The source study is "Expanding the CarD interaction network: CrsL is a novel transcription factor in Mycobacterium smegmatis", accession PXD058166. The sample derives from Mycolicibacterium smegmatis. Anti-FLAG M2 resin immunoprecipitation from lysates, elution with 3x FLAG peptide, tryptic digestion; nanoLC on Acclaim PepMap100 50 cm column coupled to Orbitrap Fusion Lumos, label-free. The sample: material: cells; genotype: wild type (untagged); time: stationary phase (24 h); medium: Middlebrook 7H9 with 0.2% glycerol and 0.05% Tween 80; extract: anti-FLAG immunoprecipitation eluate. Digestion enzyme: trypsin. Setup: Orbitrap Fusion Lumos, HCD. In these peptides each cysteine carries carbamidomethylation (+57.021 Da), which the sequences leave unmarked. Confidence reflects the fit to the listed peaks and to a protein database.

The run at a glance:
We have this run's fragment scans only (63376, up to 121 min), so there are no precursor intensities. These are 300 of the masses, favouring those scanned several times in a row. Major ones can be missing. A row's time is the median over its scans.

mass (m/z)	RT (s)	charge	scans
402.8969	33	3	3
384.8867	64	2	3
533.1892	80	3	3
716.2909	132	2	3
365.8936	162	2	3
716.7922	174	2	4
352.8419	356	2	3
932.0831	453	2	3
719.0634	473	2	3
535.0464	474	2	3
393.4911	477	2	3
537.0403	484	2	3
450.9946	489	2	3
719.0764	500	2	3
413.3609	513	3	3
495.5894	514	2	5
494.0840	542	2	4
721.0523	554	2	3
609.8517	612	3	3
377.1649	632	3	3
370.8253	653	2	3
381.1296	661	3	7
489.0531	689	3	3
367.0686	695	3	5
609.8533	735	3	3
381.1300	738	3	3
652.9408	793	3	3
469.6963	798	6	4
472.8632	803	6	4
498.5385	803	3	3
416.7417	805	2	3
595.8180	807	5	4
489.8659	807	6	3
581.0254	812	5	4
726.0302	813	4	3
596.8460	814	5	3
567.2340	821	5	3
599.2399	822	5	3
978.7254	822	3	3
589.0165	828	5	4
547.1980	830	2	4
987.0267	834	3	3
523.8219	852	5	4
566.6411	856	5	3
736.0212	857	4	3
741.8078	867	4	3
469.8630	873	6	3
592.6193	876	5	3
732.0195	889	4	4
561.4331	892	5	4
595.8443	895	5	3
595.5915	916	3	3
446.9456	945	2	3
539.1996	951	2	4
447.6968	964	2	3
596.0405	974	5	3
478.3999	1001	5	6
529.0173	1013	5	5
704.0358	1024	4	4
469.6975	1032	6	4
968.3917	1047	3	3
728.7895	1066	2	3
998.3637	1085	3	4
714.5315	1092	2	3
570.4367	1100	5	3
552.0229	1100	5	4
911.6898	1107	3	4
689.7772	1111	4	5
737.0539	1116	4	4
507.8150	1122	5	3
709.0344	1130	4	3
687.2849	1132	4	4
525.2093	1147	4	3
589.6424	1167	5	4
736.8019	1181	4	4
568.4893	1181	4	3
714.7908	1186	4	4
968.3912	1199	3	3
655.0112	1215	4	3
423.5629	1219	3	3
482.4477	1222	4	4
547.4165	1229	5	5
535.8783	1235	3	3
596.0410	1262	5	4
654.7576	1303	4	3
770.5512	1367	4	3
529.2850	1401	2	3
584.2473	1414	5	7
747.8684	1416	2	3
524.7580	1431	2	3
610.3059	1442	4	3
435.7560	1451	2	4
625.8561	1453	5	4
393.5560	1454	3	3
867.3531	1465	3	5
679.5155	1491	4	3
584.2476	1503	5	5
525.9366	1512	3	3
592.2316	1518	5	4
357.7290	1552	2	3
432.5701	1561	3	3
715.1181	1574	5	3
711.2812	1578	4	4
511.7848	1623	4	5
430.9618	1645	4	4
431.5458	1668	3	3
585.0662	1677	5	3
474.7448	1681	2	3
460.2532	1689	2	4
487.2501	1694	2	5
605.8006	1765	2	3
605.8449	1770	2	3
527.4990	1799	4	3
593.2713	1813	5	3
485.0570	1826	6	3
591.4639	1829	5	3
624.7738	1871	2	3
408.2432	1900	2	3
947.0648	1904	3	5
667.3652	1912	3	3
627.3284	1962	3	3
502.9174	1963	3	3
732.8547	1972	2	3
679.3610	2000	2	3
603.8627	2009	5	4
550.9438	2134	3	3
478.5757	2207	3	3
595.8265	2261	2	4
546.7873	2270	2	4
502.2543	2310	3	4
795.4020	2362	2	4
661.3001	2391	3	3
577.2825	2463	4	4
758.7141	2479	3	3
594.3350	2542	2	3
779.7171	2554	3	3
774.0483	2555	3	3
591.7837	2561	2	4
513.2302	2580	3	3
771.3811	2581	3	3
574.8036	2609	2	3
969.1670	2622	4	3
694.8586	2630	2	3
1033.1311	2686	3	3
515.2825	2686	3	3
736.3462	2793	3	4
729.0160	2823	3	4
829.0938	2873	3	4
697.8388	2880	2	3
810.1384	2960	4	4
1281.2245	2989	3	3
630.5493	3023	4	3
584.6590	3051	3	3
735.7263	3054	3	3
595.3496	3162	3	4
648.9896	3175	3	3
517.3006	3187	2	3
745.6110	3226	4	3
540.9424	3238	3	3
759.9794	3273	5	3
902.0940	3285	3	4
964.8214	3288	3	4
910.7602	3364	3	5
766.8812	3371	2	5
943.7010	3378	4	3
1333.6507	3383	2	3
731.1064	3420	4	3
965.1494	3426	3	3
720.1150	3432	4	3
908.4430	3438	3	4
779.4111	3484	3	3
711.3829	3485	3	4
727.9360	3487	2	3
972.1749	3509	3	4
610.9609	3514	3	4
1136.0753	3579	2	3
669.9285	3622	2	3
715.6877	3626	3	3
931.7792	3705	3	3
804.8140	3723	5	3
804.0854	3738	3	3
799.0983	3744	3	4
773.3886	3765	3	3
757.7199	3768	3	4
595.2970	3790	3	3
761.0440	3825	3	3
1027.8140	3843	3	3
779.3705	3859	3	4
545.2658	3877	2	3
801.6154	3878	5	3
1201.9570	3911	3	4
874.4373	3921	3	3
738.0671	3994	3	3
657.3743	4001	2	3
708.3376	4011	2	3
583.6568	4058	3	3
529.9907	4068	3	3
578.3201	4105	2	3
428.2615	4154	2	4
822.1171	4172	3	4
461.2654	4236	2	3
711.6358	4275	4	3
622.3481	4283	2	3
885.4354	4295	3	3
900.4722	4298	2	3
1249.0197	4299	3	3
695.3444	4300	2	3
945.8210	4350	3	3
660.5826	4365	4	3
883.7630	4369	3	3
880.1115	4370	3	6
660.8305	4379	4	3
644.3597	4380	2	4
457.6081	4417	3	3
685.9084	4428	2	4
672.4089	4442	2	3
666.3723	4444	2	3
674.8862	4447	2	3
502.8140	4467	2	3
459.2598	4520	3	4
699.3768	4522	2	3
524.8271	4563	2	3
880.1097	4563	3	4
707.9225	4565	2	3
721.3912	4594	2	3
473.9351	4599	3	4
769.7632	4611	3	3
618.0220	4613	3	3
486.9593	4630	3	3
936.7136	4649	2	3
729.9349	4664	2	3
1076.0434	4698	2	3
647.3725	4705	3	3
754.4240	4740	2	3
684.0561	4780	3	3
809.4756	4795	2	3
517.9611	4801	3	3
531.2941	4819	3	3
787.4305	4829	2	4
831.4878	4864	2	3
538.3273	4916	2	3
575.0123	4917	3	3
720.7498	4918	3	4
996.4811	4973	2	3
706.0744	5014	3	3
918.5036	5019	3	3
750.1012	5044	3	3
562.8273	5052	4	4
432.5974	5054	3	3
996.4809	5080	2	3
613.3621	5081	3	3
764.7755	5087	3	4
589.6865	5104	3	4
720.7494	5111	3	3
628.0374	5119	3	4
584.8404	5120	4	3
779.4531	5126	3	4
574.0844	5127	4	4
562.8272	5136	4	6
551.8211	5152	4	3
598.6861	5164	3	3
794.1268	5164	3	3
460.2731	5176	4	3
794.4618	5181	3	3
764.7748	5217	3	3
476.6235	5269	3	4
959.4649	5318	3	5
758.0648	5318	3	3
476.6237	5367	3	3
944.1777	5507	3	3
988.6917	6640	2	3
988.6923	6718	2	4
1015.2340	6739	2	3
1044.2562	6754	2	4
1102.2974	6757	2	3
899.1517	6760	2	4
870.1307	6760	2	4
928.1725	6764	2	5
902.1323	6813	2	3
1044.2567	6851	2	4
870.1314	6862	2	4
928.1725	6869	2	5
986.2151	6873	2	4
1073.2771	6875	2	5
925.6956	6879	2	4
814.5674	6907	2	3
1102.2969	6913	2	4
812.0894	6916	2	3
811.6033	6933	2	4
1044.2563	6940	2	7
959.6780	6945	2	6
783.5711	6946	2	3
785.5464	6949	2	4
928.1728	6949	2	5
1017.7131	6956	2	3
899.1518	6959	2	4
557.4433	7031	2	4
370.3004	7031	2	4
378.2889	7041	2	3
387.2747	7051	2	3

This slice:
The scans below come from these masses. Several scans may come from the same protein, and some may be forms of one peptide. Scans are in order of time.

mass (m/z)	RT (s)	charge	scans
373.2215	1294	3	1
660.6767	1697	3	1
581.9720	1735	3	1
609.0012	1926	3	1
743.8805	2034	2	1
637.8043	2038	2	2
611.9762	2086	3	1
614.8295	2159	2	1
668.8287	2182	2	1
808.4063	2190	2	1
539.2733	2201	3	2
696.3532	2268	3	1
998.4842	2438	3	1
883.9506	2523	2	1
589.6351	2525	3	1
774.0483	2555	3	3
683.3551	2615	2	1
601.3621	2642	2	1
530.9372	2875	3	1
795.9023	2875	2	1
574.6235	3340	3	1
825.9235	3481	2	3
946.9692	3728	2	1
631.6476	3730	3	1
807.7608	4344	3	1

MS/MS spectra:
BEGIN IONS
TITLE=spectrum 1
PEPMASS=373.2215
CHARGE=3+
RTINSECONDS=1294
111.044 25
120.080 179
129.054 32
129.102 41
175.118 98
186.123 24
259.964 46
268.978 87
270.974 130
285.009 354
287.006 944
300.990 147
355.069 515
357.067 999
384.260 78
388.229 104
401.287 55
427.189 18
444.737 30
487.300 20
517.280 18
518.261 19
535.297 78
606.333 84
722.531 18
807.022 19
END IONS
Peaks accounted for:
mz,ion
120.08,imm(F)
175.12,y(1)
384.26,b(4)
388.23,y(3)
535.30,y(4)
606.33,y(5)
Suggested sequence: KALAQAFNVR [90%]

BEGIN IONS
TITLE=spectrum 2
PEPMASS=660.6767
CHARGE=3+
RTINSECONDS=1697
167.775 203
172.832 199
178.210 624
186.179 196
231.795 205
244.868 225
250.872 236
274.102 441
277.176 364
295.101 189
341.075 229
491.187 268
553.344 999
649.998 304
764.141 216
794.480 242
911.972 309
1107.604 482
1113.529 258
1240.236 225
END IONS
Peaks accounted for:
mz,ion
274.10,b(3)
277.18,y(5)++
553.34,y(5)
794.48,y(8)
1107.60,y(11)
Suggested sequence: SADASGANAKPDTGALPLAPR [60%]; else something unlisted [40%]

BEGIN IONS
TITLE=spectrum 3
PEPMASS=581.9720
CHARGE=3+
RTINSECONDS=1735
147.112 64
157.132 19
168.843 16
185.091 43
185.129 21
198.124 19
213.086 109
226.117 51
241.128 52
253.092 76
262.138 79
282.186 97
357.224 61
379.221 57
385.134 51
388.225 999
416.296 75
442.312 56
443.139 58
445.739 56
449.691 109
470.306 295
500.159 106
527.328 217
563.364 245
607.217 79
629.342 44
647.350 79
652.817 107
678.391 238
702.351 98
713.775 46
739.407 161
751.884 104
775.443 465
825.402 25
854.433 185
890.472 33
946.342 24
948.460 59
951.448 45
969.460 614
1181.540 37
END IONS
Peaks accounted for:
mz,ion
147.11,y(1)
185.09,internal PD-CO
213.09,internal PD
241.13,b(2)-NH3
282.19,y(4)++
357.22,b(3)
379.22,y(6)-H2O++
385.13,internal GPDD
388.23,y(6)++
416.30,y(3)
442.31,a(4)
443.14,internal PDDD
445.74,y(7)++
470.31,b(4)
527.33,b(5)
563.36,y(4)
629.34,internal PDFLR
678.39,y(5)
739.41,b(7)
775.44,y(6)
854.43,b(8)
890.47,y(7)
951.45,b(9)-H2O
969.46,b(9)
1181.54,b(11)
Suggested sequence: TRVIGPDDDPDFLRK [99%]

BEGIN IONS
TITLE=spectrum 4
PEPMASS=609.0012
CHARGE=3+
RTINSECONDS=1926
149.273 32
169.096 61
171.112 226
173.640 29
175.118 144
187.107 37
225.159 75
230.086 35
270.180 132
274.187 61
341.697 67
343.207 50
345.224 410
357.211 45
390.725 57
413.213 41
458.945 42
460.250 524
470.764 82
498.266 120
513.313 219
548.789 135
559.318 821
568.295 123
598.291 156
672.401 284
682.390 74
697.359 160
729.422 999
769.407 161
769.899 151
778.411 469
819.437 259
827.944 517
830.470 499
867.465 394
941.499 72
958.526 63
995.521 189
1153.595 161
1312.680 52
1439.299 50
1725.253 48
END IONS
Peaks accounted for:
mz,ion
169.10,internal PA
171.11,b(2)
175.12,y(1)
187.11,internal VS
270.18,b(3)
274.19,y(2)
343.21,internal VSR
345.22,y(3)
357.21,b(4)
460.25,y(4)
470.76,y(9)-H2O++
498.27,b(10)++
513.31,b(5)
548.79,b(11)++
559.32,y(5)
568.30,b(12)-H2O++
672.40,y(6)
729.42,y(7)
769.41,y(15)-H2O++
769.90,y(15)-NH3++
778.41,y(15)++
819.44,y(16)-NH3++
827.94,y(16)++
830.47,y(8)
867.47,b(9)
941.50,y(9)-NH3
958.53,y(9)
995.52,b(10)
1153.60,b(12)
1312.68,y(13)
Suggested sequence: GLVSRPAADQTGLVDAVR [99%]

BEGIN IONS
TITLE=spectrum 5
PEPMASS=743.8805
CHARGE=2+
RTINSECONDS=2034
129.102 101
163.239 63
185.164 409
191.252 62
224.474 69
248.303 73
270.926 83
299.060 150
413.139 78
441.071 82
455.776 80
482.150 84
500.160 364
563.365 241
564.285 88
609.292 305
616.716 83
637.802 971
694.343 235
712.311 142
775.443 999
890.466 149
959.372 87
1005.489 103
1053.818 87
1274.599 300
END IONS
Compared with scan 3, this peptide measures about 257.15 Da lighter. The peaks in common include scan 3's y(4), y(6) and y(7). Shifted by that mass: scan 3's b(9) to 712.31 (b(7) here).
Peaks accounted for:
mz,ion
129.10,y(1)-H2O
185.16,a(2)
563.37,y(4)
609.29,y(10)++
637.80,y(11)++
694.34,y(12)++
712.31,b(7)
775.44,y(6)
890.47,y(7)
1005.49,y(8)
1274.60,y(11)
Suggested sequence: VIGPDDDPDFLRK [99%]

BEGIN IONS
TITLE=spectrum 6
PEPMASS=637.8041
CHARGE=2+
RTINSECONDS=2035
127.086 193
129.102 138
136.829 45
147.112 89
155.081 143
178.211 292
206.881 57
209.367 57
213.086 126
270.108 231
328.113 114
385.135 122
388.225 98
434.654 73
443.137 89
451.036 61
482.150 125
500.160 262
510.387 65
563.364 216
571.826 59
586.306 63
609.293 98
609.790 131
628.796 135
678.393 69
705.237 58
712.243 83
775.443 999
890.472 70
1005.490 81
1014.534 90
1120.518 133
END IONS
Relative to scan 5, the neutral mass is about 212.15 Da lighter. Recurring here: scan 5's y(4), y(6), y(7), y(8) and y(10)++. Shifted by that mass: scan 5's b(7) to 500.16 (b(5) here).
Peaks accounted for:
mz,ion
127.09,a(2)
129.10,y(1)-H2O
147.11,y(1)
155.08,b(2)
213.09,internal PD
270.11,b(3)
328.11,internal PDD
385.14,b(4)
388.23,y(6)++
443.14,internal PDDD
482.15,b(5)-H2O
500.16,b(5)
563.36,y(4)
609.29,y(10)++
609.79,y(10)++ iso1
628.80,p-H2O++
678.39,y(5)
712.24,b(7)
775.44,y(6)
890.47,y(7)
1005.49,y(8)
1120.52,y(9)
Suggested sequence: GPDDDPDFLRK [99%]

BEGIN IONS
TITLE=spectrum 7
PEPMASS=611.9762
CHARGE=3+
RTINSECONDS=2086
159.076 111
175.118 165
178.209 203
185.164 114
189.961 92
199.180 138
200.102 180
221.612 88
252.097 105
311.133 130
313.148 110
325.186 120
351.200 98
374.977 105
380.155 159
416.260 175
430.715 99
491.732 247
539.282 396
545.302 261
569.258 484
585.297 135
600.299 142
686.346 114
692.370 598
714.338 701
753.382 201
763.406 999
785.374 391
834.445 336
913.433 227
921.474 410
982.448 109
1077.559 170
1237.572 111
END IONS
Peaks accounted for:
mz,ion
159.08,a(2)
175.12,y(1)
200.10,internal AQ
416.26,y(3)
491.73,b(9)-H2O++
545.30,y(4)
585.30,b(5)
686.35,a(6)
692.37,y(5)
714.34,b(6)
763.41,y(6)
785.37,b(7)
834.45,y(7)
913.43,b(8)
921.47,y(8)
982.45,b(9)-H2O
Suggested sequence: ADRELEAQSAAFEQLR [99%]

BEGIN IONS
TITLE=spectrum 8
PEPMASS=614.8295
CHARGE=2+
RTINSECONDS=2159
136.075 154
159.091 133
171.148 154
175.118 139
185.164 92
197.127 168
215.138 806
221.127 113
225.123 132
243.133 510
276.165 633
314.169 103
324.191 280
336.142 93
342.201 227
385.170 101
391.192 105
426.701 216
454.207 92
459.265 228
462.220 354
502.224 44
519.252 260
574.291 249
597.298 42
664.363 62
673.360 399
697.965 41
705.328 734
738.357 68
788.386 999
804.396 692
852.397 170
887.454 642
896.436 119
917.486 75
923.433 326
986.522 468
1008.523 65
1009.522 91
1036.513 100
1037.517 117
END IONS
Peaks accounted for:
mz,ion
175.12,y(1)
215.14,a(2)
225.12,b(2)-H2O
243.13,b(2)
314.17,internal VVD
324.19,b(3)-H2O
342.20,b(3)
459.27,y(4)
574.29,y(5)
673.36,y(6)
788.39,y(7)
887.45,y(8)
986.52,y(9)
1037.52,b(10)-NH3
Suggested sequence: EIVVDVDNAVR [99%]
Looks chimeric with: TGRPYYNAIVWQDTR (3+, m/z 613.98): y(2) 276.17, y(3) 391.19, y(4) 519.25, y(5) 705.33, b(6) 738.36, y(6) 804.40, b(7) 852.40, b(8) 923.43, b(9) 1036.51

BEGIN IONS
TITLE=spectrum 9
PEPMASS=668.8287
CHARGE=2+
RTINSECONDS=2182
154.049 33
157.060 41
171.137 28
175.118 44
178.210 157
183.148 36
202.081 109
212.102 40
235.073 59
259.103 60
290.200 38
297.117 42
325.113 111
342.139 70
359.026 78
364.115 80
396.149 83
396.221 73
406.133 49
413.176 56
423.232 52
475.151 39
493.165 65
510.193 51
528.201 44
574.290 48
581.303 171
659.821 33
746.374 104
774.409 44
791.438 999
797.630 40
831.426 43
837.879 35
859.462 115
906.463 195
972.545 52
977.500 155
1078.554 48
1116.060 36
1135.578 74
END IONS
Peaks accounted for:
mz,ion
175.12,y(1)
202.08,b(2)
259.10,b(3)
342.14,b(4)-H2O
396.22,y(7)++
413.18,b(5)-H2O
423.23,y(3)
528.20,b(6)-H2O
581.30,y(5)
659.82,p-H2O++
774.41,y(7)-NH3
791.44,y(7)
906.46,y(8)
977.50,y(9)
1078.55,y(10)
1135.58,y(11)
Suggested sequence: SNGTADPLGTFTR [99%]

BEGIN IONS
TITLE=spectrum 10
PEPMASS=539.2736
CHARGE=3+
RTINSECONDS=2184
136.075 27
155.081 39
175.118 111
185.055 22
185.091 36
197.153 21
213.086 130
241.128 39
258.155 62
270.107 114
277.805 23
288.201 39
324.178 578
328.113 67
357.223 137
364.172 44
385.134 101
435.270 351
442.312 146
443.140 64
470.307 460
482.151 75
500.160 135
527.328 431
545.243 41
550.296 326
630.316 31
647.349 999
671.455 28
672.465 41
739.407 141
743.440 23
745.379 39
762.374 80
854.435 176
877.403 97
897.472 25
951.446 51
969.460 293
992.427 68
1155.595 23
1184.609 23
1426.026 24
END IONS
Relative to scan 3, this peptide measures about 128.10 Da lighter. Shared peaks include scan 3's b(3), b(4), b(5), b(7), b(8) and b(9). Shifted by that mass, divided by the ion's charge: scan 3's y(3) to 288.20 (y(2) here), y(4) to 435.27 (y(3) here), y(5) to 550.30 (y(4) here), y(6) to 647.35 (y(5) here), y(6)++ to 324.18 (y(5)++ here).
Peaks accounted for:
mz,ion
155.08,internal GP
175.12,y(1)
185.09,internal PD-CO
213.09,internal PD
241.13,b(2)-NH3
258.16,b(2)
270.11,internal GPD
288.20,y(2)
324.18,y(5)++
328.11,internal PDD
357.22,b(3)
385.13,internal GPDD
435.27,y(3)
442.31,a(4)
443.14,internal PDDD
470.31,b(4)
527.33,b(5)
545.24,y(9)++
550.30,y(4)
630.32,y(5)-NH3
647.35,y(5)
739.41,b(7)
762.37,y(6)
854.44,b(8)
877.40,y(7)
951.45,b(9)-H2O
969.46,b(9)
992.43,y(8)
Suggested sequence: TRVIGPDDDPDFLR [99%]

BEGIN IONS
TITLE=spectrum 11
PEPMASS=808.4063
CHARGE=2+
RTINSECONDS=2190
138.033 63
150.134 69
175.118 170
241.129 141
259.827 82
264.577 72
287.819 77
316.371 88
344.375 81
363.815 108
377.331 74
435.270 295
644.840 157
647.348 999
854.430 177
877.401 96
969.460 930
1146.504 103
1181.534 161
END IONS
Same neutral mass as scan 10, at another charge and at about the same time. Recurring here: scan 10's b(8), b(9), y(1), y(3), y(5) and y(7).
Peaks accounted for:
mz,ion
175.12,y(1)
241.13,b(2)-NH3
435.27,y(3)
647.35,y(5)
854.43,b(8)
877.40,y(7)
969.46,b(9)
1146.50,y(10)
1181.53,b(11)
Suggested sequence: TRVIGPDDDPDFLR [90%]

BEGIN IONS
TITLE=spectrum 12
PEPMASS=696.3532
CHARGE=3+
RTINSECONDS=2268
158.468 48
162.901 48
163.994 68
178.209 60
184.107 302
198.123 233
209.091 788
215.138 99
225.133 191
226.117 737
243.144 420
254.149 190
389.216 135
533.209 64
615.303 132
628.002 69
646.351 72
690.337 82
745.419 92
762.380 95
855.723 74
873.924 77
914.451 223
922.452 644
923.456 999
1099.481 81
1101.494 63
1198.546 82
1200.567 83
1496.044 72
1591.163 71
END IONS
Peaks accounted for: no assignments
Suggested sequence: no confident match

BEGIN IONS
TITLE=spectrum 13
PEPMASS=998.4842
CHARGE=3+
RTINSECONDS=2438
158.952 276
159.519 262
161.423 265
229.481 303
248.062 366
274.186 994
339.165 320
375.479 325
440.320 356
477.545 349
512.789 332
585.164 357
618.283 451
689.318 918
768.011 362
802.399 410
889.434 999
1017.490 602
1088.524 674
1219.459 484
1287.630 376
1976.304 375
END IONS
Peaks accounted for:
mz,ion
274.19,y(2)
618.28,y(5)
689.32,y(6)
802.40,y(7)
889.43,y(8)
1017.49,y(9)
1088.52,y(10)
1287.63,y(12)
Suggested sequence: STNPNEAVAHANGASTLAAQAQSLANDDVR [90%]

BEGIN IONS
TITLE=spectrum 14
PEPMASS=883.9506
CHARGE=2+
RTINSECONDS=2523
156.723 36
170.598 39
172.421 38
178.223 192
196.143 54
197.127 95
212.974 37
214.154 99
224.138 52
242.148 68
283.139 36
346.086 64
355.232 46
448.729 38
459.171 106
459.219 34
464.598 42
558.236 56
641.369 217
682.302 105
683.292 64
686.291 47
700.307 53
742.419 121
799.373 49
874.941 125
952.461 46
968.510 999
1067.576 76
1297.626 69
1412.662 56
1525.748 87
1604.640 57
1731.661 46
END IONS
Peaks accounted for:
mz,ion
197.13,internal VP
214.15,a(2)
224.14,b(2)-H2O
242.15,b(2)
346.09,internal DDD
355.23,b(3)
459.17,internal LDDD
641.37,y(5)
682.30,b(6)-H2O
683.29,b(6)-NH3
700.31,b(6)
742.42,y(6)
799.37,b(7)
874.94,p-H2O++
968.51,y(8)
1067.58,y(9)
1297.63,y(11)
1412.66,y(12)
1525.75,y(13)
Suggested sequence: QILDDDVPETPLQQR [99%]

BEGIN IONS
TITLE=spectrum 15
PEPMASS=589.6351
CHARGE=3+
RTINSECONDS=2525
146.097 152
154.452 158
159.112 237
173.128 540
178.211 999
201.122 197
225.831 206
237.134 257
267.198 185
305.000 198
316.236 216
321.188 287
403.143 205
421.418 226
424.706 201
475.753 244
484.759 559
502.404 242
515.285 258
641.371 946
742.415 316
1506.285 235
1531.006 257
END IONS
Peaks accounted for:
mz,ion
321.19,y(5)++
475.75,y(8)-H2O++
484.76,y(8)++
641.37,y(5)
742.42,y(6)
Suggested sequence: QILDDDVPETPLQQR [60%]; else something unlisted [40%]

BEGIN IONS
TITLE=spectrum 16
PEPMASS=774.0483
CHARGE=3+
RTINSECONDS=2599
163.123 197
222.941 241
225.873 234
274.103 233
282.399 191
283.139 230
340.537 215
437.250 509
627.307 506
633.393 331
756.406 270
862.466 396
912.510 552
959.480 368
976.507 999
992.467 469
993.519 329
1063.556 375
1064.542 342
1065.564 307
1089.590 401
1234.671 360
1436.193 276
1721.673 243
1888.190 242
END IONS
Peaks accounted for: no assignments
Suggested sequence: not identified

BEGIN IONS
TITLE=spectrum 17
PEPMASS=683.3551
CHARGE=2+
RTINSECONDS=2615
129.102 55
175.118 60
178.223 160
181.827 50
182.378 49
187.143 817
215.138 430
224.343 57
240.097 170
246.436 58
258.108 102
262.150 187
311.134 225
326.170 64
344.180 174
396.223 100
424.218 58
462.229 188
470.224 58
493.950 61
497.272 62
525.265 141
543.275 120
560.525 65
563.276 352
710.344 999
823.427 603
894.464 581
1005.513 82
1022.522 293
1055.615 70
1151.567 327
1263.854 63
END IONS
Peaks accounted for:
mz,ion
175.12,y(1)
187.14,a(2)
215.14,b(2)
240.10,internal EQ-H2O
258.11,internal EQ
262.15,y(2)
326.17,b(3)-H2O
344.18,b(3)
462.23,y(4)
525.27,b(5)-H2O
543.28,b(5)
563.28,y(5)
710.34,y(6)
823.43,y(7)
894.46,y(8)
1022.52,y(9)
1151.57,y(10)
Suggested sequence: TLEQAIFTAESR [99%]

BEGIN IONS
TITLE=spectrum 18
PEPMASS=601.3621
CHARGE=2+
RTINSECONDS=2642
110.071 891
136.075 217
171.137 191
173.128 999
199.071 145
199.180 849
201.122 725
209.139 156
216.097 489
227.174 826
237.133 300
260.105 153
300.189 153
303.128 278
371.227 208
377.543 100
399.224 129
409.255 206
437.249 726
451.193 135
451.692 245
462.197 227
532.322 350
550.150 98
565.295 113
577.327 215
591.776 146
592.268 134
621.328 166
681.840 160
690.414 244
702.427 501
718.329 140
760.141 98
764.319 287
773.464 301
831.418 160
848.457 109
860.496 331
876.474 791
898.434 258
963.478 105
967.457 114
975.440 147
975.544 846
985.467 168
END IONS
Peaks accounted for:
mz,ion
199.18,a(2)
227.17,b(2)
399.22,internal LVGE
577.33,y(5)
690.41,y(6)
876.47,y(8)
975.54,y(9)
Suggested sequence: ILVGELSTITR [90%]
Looks chimeric with: SLVAIEDLDAR (2+, m/z 601.32): b(2) 201.12, b(3) 300.19, b(4) 371.23, y(6) 718.33, y(7) 831.42

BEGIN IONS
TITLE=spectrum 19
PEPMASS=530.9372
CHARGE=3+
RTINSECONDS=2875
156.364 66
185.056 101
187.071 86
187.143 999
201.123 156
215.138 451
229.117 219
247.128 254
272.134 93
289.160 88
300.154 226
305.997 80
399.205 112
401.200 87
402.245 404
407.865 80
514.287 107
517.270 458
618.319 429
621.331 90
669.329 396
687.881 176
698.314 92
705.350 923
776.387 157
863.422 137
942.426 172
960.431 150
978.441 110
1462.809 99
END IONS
Peaks accounted for:
mz,ion
187.07,internal DA
187.14,a(2)
201.12,internal LD-CO
215.14,b(2)
229.12,internal LD
272.13,y(2)-NH3
289.16,y(2)
300.15,internal LDA
402.25,y(3)
514.29,b(5)
517.27,y(4)
618.32,y(5)
705.35,y(6)
776.39,y(7)
863.42,y(8)
960.43,y(9)-H2O
978.44,y(9)
Suggested sequence: TLLDAVDSASTDINR [99%]

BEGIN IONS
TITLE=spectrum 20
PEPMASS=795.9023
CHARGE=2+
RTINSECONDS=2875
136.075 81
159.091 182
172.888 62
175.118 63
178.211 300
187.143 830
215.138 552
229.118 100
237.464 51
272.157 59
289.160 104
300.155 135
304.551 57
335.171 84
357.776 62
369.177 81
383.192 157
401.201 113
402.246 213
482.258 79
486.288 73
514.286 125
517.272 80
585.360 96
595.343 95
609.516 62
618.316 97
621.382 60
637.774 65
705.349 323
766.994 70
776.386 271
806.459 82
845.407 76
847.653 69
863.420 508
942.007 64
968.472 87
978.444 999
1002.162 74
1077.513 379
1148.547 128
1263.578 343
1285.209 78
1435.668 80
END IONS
The same neutral mass as scan 19, at another charge and at about the same time. The peaks in common include scan 19's y(2), y(3), y(4), y(5), y(6), y(7), y(8) and y(9).
Peaks accounted for:
mz,ion
175.12,y(1)
187.14,a(2)
215.14,b(2)
229.12,internal LD
289.16,y(2)
300.16,internal LDA
402.25,y(3)
486.29,a(5)
514.29,b(5)
517.27,y(4)
595.34,b(6)-H2O
618.32,y(5)
705.35,y(6)
776.39,y(7)
845.41,y(8)-H2O
863.42,y(8)
978.44,y(9)
1077.51,y(10)
1148.55,y(11)
1263.58,y(12)
Suggested sequence: TLLDAVDSASTDINR [99%]

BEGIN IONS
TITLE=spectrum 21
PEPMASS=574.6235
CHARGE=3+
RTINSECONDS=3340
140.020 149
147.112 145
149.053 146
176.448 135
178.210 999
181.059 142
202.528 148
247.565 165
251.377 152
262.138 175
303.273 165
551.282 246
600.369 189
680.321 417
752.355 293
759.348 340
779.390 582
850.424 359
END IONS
Peaks accounted for:
mz,ion
147.11,y(1)
551.28,y(5)
680.32,y(6)
759.35,b(7)
779.39,y(7)
850.42,y(8)
Suggested sequence: TSQAELELAVEEFGAK [90%]

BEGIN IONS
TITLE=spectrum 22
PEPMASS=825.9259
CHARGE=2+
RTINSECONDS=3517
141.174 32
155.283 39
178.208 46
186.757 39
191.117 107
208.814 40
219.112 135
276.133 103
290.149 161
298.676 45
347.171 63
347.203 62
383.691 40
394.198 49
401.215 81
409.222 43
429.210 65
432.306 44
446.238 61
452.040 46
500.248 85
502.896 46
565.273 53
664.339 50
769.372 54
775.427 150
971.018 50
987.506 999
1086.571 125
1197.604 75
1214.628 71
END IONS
Peaks accounted for:
mz,ion
191.12,a(2)
219.11,b(2)
276.13,internal FQ
290.15,b(3)
347.17,internal AFQ
347.20,y(3)
446.24,internal AFQV
565.27,b(5)
664.34,b(6)
775.43,y(7)
987.51,y(9)
1086.57,y(10)
1197.60,y(11)-NH3
1214.63,y(11)
Suggested sequence: AFAFQVPDTLVDTAR [99%]

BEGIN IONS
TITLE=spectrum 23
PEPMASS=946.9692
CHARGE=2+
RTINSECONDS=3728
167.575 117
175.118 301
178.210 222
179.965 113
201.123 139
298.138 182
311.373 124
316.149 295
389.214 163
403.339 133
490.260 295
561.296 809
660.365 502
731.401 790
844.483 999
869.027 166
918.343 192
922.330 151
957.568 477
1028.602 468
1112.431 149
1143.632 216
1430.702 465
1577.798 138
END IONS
Peaks accounted for:
mz,ion
175.12,y(1)
201.12,b(2)
298.14,b(3)-H2O
316.15,b(3)
389.21,y(3)
490.26,y(4)
561.30,y(5)
660.37,y(6)
731.40,y(7)
844.48,y(8)
918.34,b(9)-H2O
957.57,y(9)
1028.60,y(10)
1143.63,y(11)
1430.70,y(14)
Suggested sequence: LSDFGDDDALLAVATVDR [99%]

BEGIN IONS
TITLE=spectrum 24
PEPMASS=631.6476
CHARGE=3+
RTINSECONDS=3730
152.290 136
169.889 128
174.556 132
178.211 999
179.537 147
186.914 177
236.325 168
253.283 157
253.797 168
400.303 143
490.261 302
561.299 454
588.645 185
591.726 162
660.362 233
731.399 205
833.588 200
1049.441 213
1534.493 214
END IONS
The same neutral mass as scan 23, in a different charge state and at about the same time. The peaks in common include that scan's y(4), y(5), y(6) and y(7).
Peaks accounted for:
mz,ion
490.26,y(4)
561.30,y(5)
660.36,y(6)
731.40,y(7)
1049.44,b(10)
Suggested sequence: LSDFGDDDALLAVATVDR [90%]

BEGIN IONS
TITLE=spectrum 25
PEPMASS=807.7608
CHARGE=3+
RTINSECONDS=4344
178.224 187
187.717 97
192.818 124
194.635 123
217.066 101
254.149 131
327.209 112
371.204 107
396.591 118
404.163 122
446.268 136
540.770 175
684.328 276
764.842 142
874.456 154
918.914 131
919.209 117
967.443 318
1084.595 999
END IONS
Peaks accounted for:
mz,ion
371.20,b(3)
446.27,y(4)
540.77,b(10)++
684.33,b(6)
874.46,y(8)
967.44,b(9)
1084.60,y(10)
Suggested sequence: RVDPTDPDALASVPLEALDALSR [90%]

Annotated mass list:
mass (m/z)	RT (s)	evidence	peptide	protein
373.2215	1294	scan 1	KALAQAFNVR	Conserved transmembrane protein (I7G5A6)
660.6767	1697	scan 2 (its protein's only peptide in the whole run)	SADASGANAKPDTGALPLAPR (uncertain)	Cytochrome P450 (A0QR32), if the peptide is right (rests on one peptide)
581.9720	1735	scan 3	TRVIGPDDDPDFLRK	Uncharacterized protein (A0QR40)
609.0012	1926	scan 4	GLVSRPAADQTGLVDAVR	Conserved transmembrane protein (I7G5A6)
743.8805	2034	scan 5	VIGPDDDPDFLRK	Uncharacterized protein (A0QR40)
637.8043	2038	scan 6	GPDDDPDFLRK	Uncharacterized protein (A0QR40)
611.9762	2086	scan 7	ADRELEAQSAAFEQLR	Conserved transmembrane protein (I7G5A6)
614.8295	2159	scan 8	EIVVDVDNAVR	Conserved transmembrane protein (I7G5A6)
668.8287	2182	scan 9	SNGTADPLGTFTR	Conserved transmembrane protein (I7G5A6)
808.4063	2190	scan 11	TRVIGPDDDPDFLR	Uncharacterized protein (A0QR40)
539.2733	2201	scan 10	TRVIGPDDDPDFLR	Uncharacterized protein (A0QR40)
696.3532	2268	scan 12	unlabelled	-
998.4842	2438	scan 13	STNPNEAVAHANGASTLAAQAQSLANDDVR	Conserved transmembrane protein (I7G5A6)
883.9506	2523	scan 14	QILDDDVPETPLQQR	Conserved transmembrane protein (I7G5A6)
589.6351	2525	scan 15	QILDDDVPETPLQQR (uncertain)	Conserved transmembrane protein (I7G5A6), if the peptide is right
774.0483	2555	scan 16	unlabelled	-
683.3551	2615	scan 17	TLEQAIFTAESR	Conserved transmembrane protein (I7G5A6)
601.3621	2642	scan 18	ILVGELSTITR	Membrane protein-like protein (I7G9Y6)
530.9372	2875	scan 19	TLLDAVDSASTDINR	Conserved transmembrane protein (I7G5A6)
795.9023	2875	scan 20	TLLDAVDSASTDINR	Conserved transmembrane protein (I7G5A6)
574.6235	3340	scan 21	TSQAELELAVEEFGAK	Conserved transmembrane protein (I7G5A6)
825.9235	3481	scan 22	AFAFQVPDTLVDTAR	Conserved transmembrane protein (I7G5A6)
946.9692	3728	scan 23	LSDFGDDDALLAVATVDR	Conserved transmembrane protein (I7G5A6)
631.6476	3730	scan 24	LSDFGDDDALLAVATVDR	Conserved transmembrane protein (I7G5A6)
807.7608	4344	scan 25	RVDPTDPDALASVPLEALDALSR	Conserved transmembrane protein (I7G5A6)

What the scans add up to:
- Scans 1, 4, 7, 8, 9, 13, 14, 17, 19, 20, 21, 22, 23, 24 and 25: 13 peptides of Conserved transmembrane protein (MSMEI_4373, I7G5A6). These scans cover residues 89-121, 202-251, 265-289, 302-317, 386-403, 414-428, 478-490, 518-529 and 567-596 of its 680 residues. Scan 15 may belong here too.
- Scans 3, 5, 6, 10 and 11: 4 peptides of Uncharacterized protein (MSMEG_0976, A0QR40). These scans cover residues 30-44 of its 54 residues.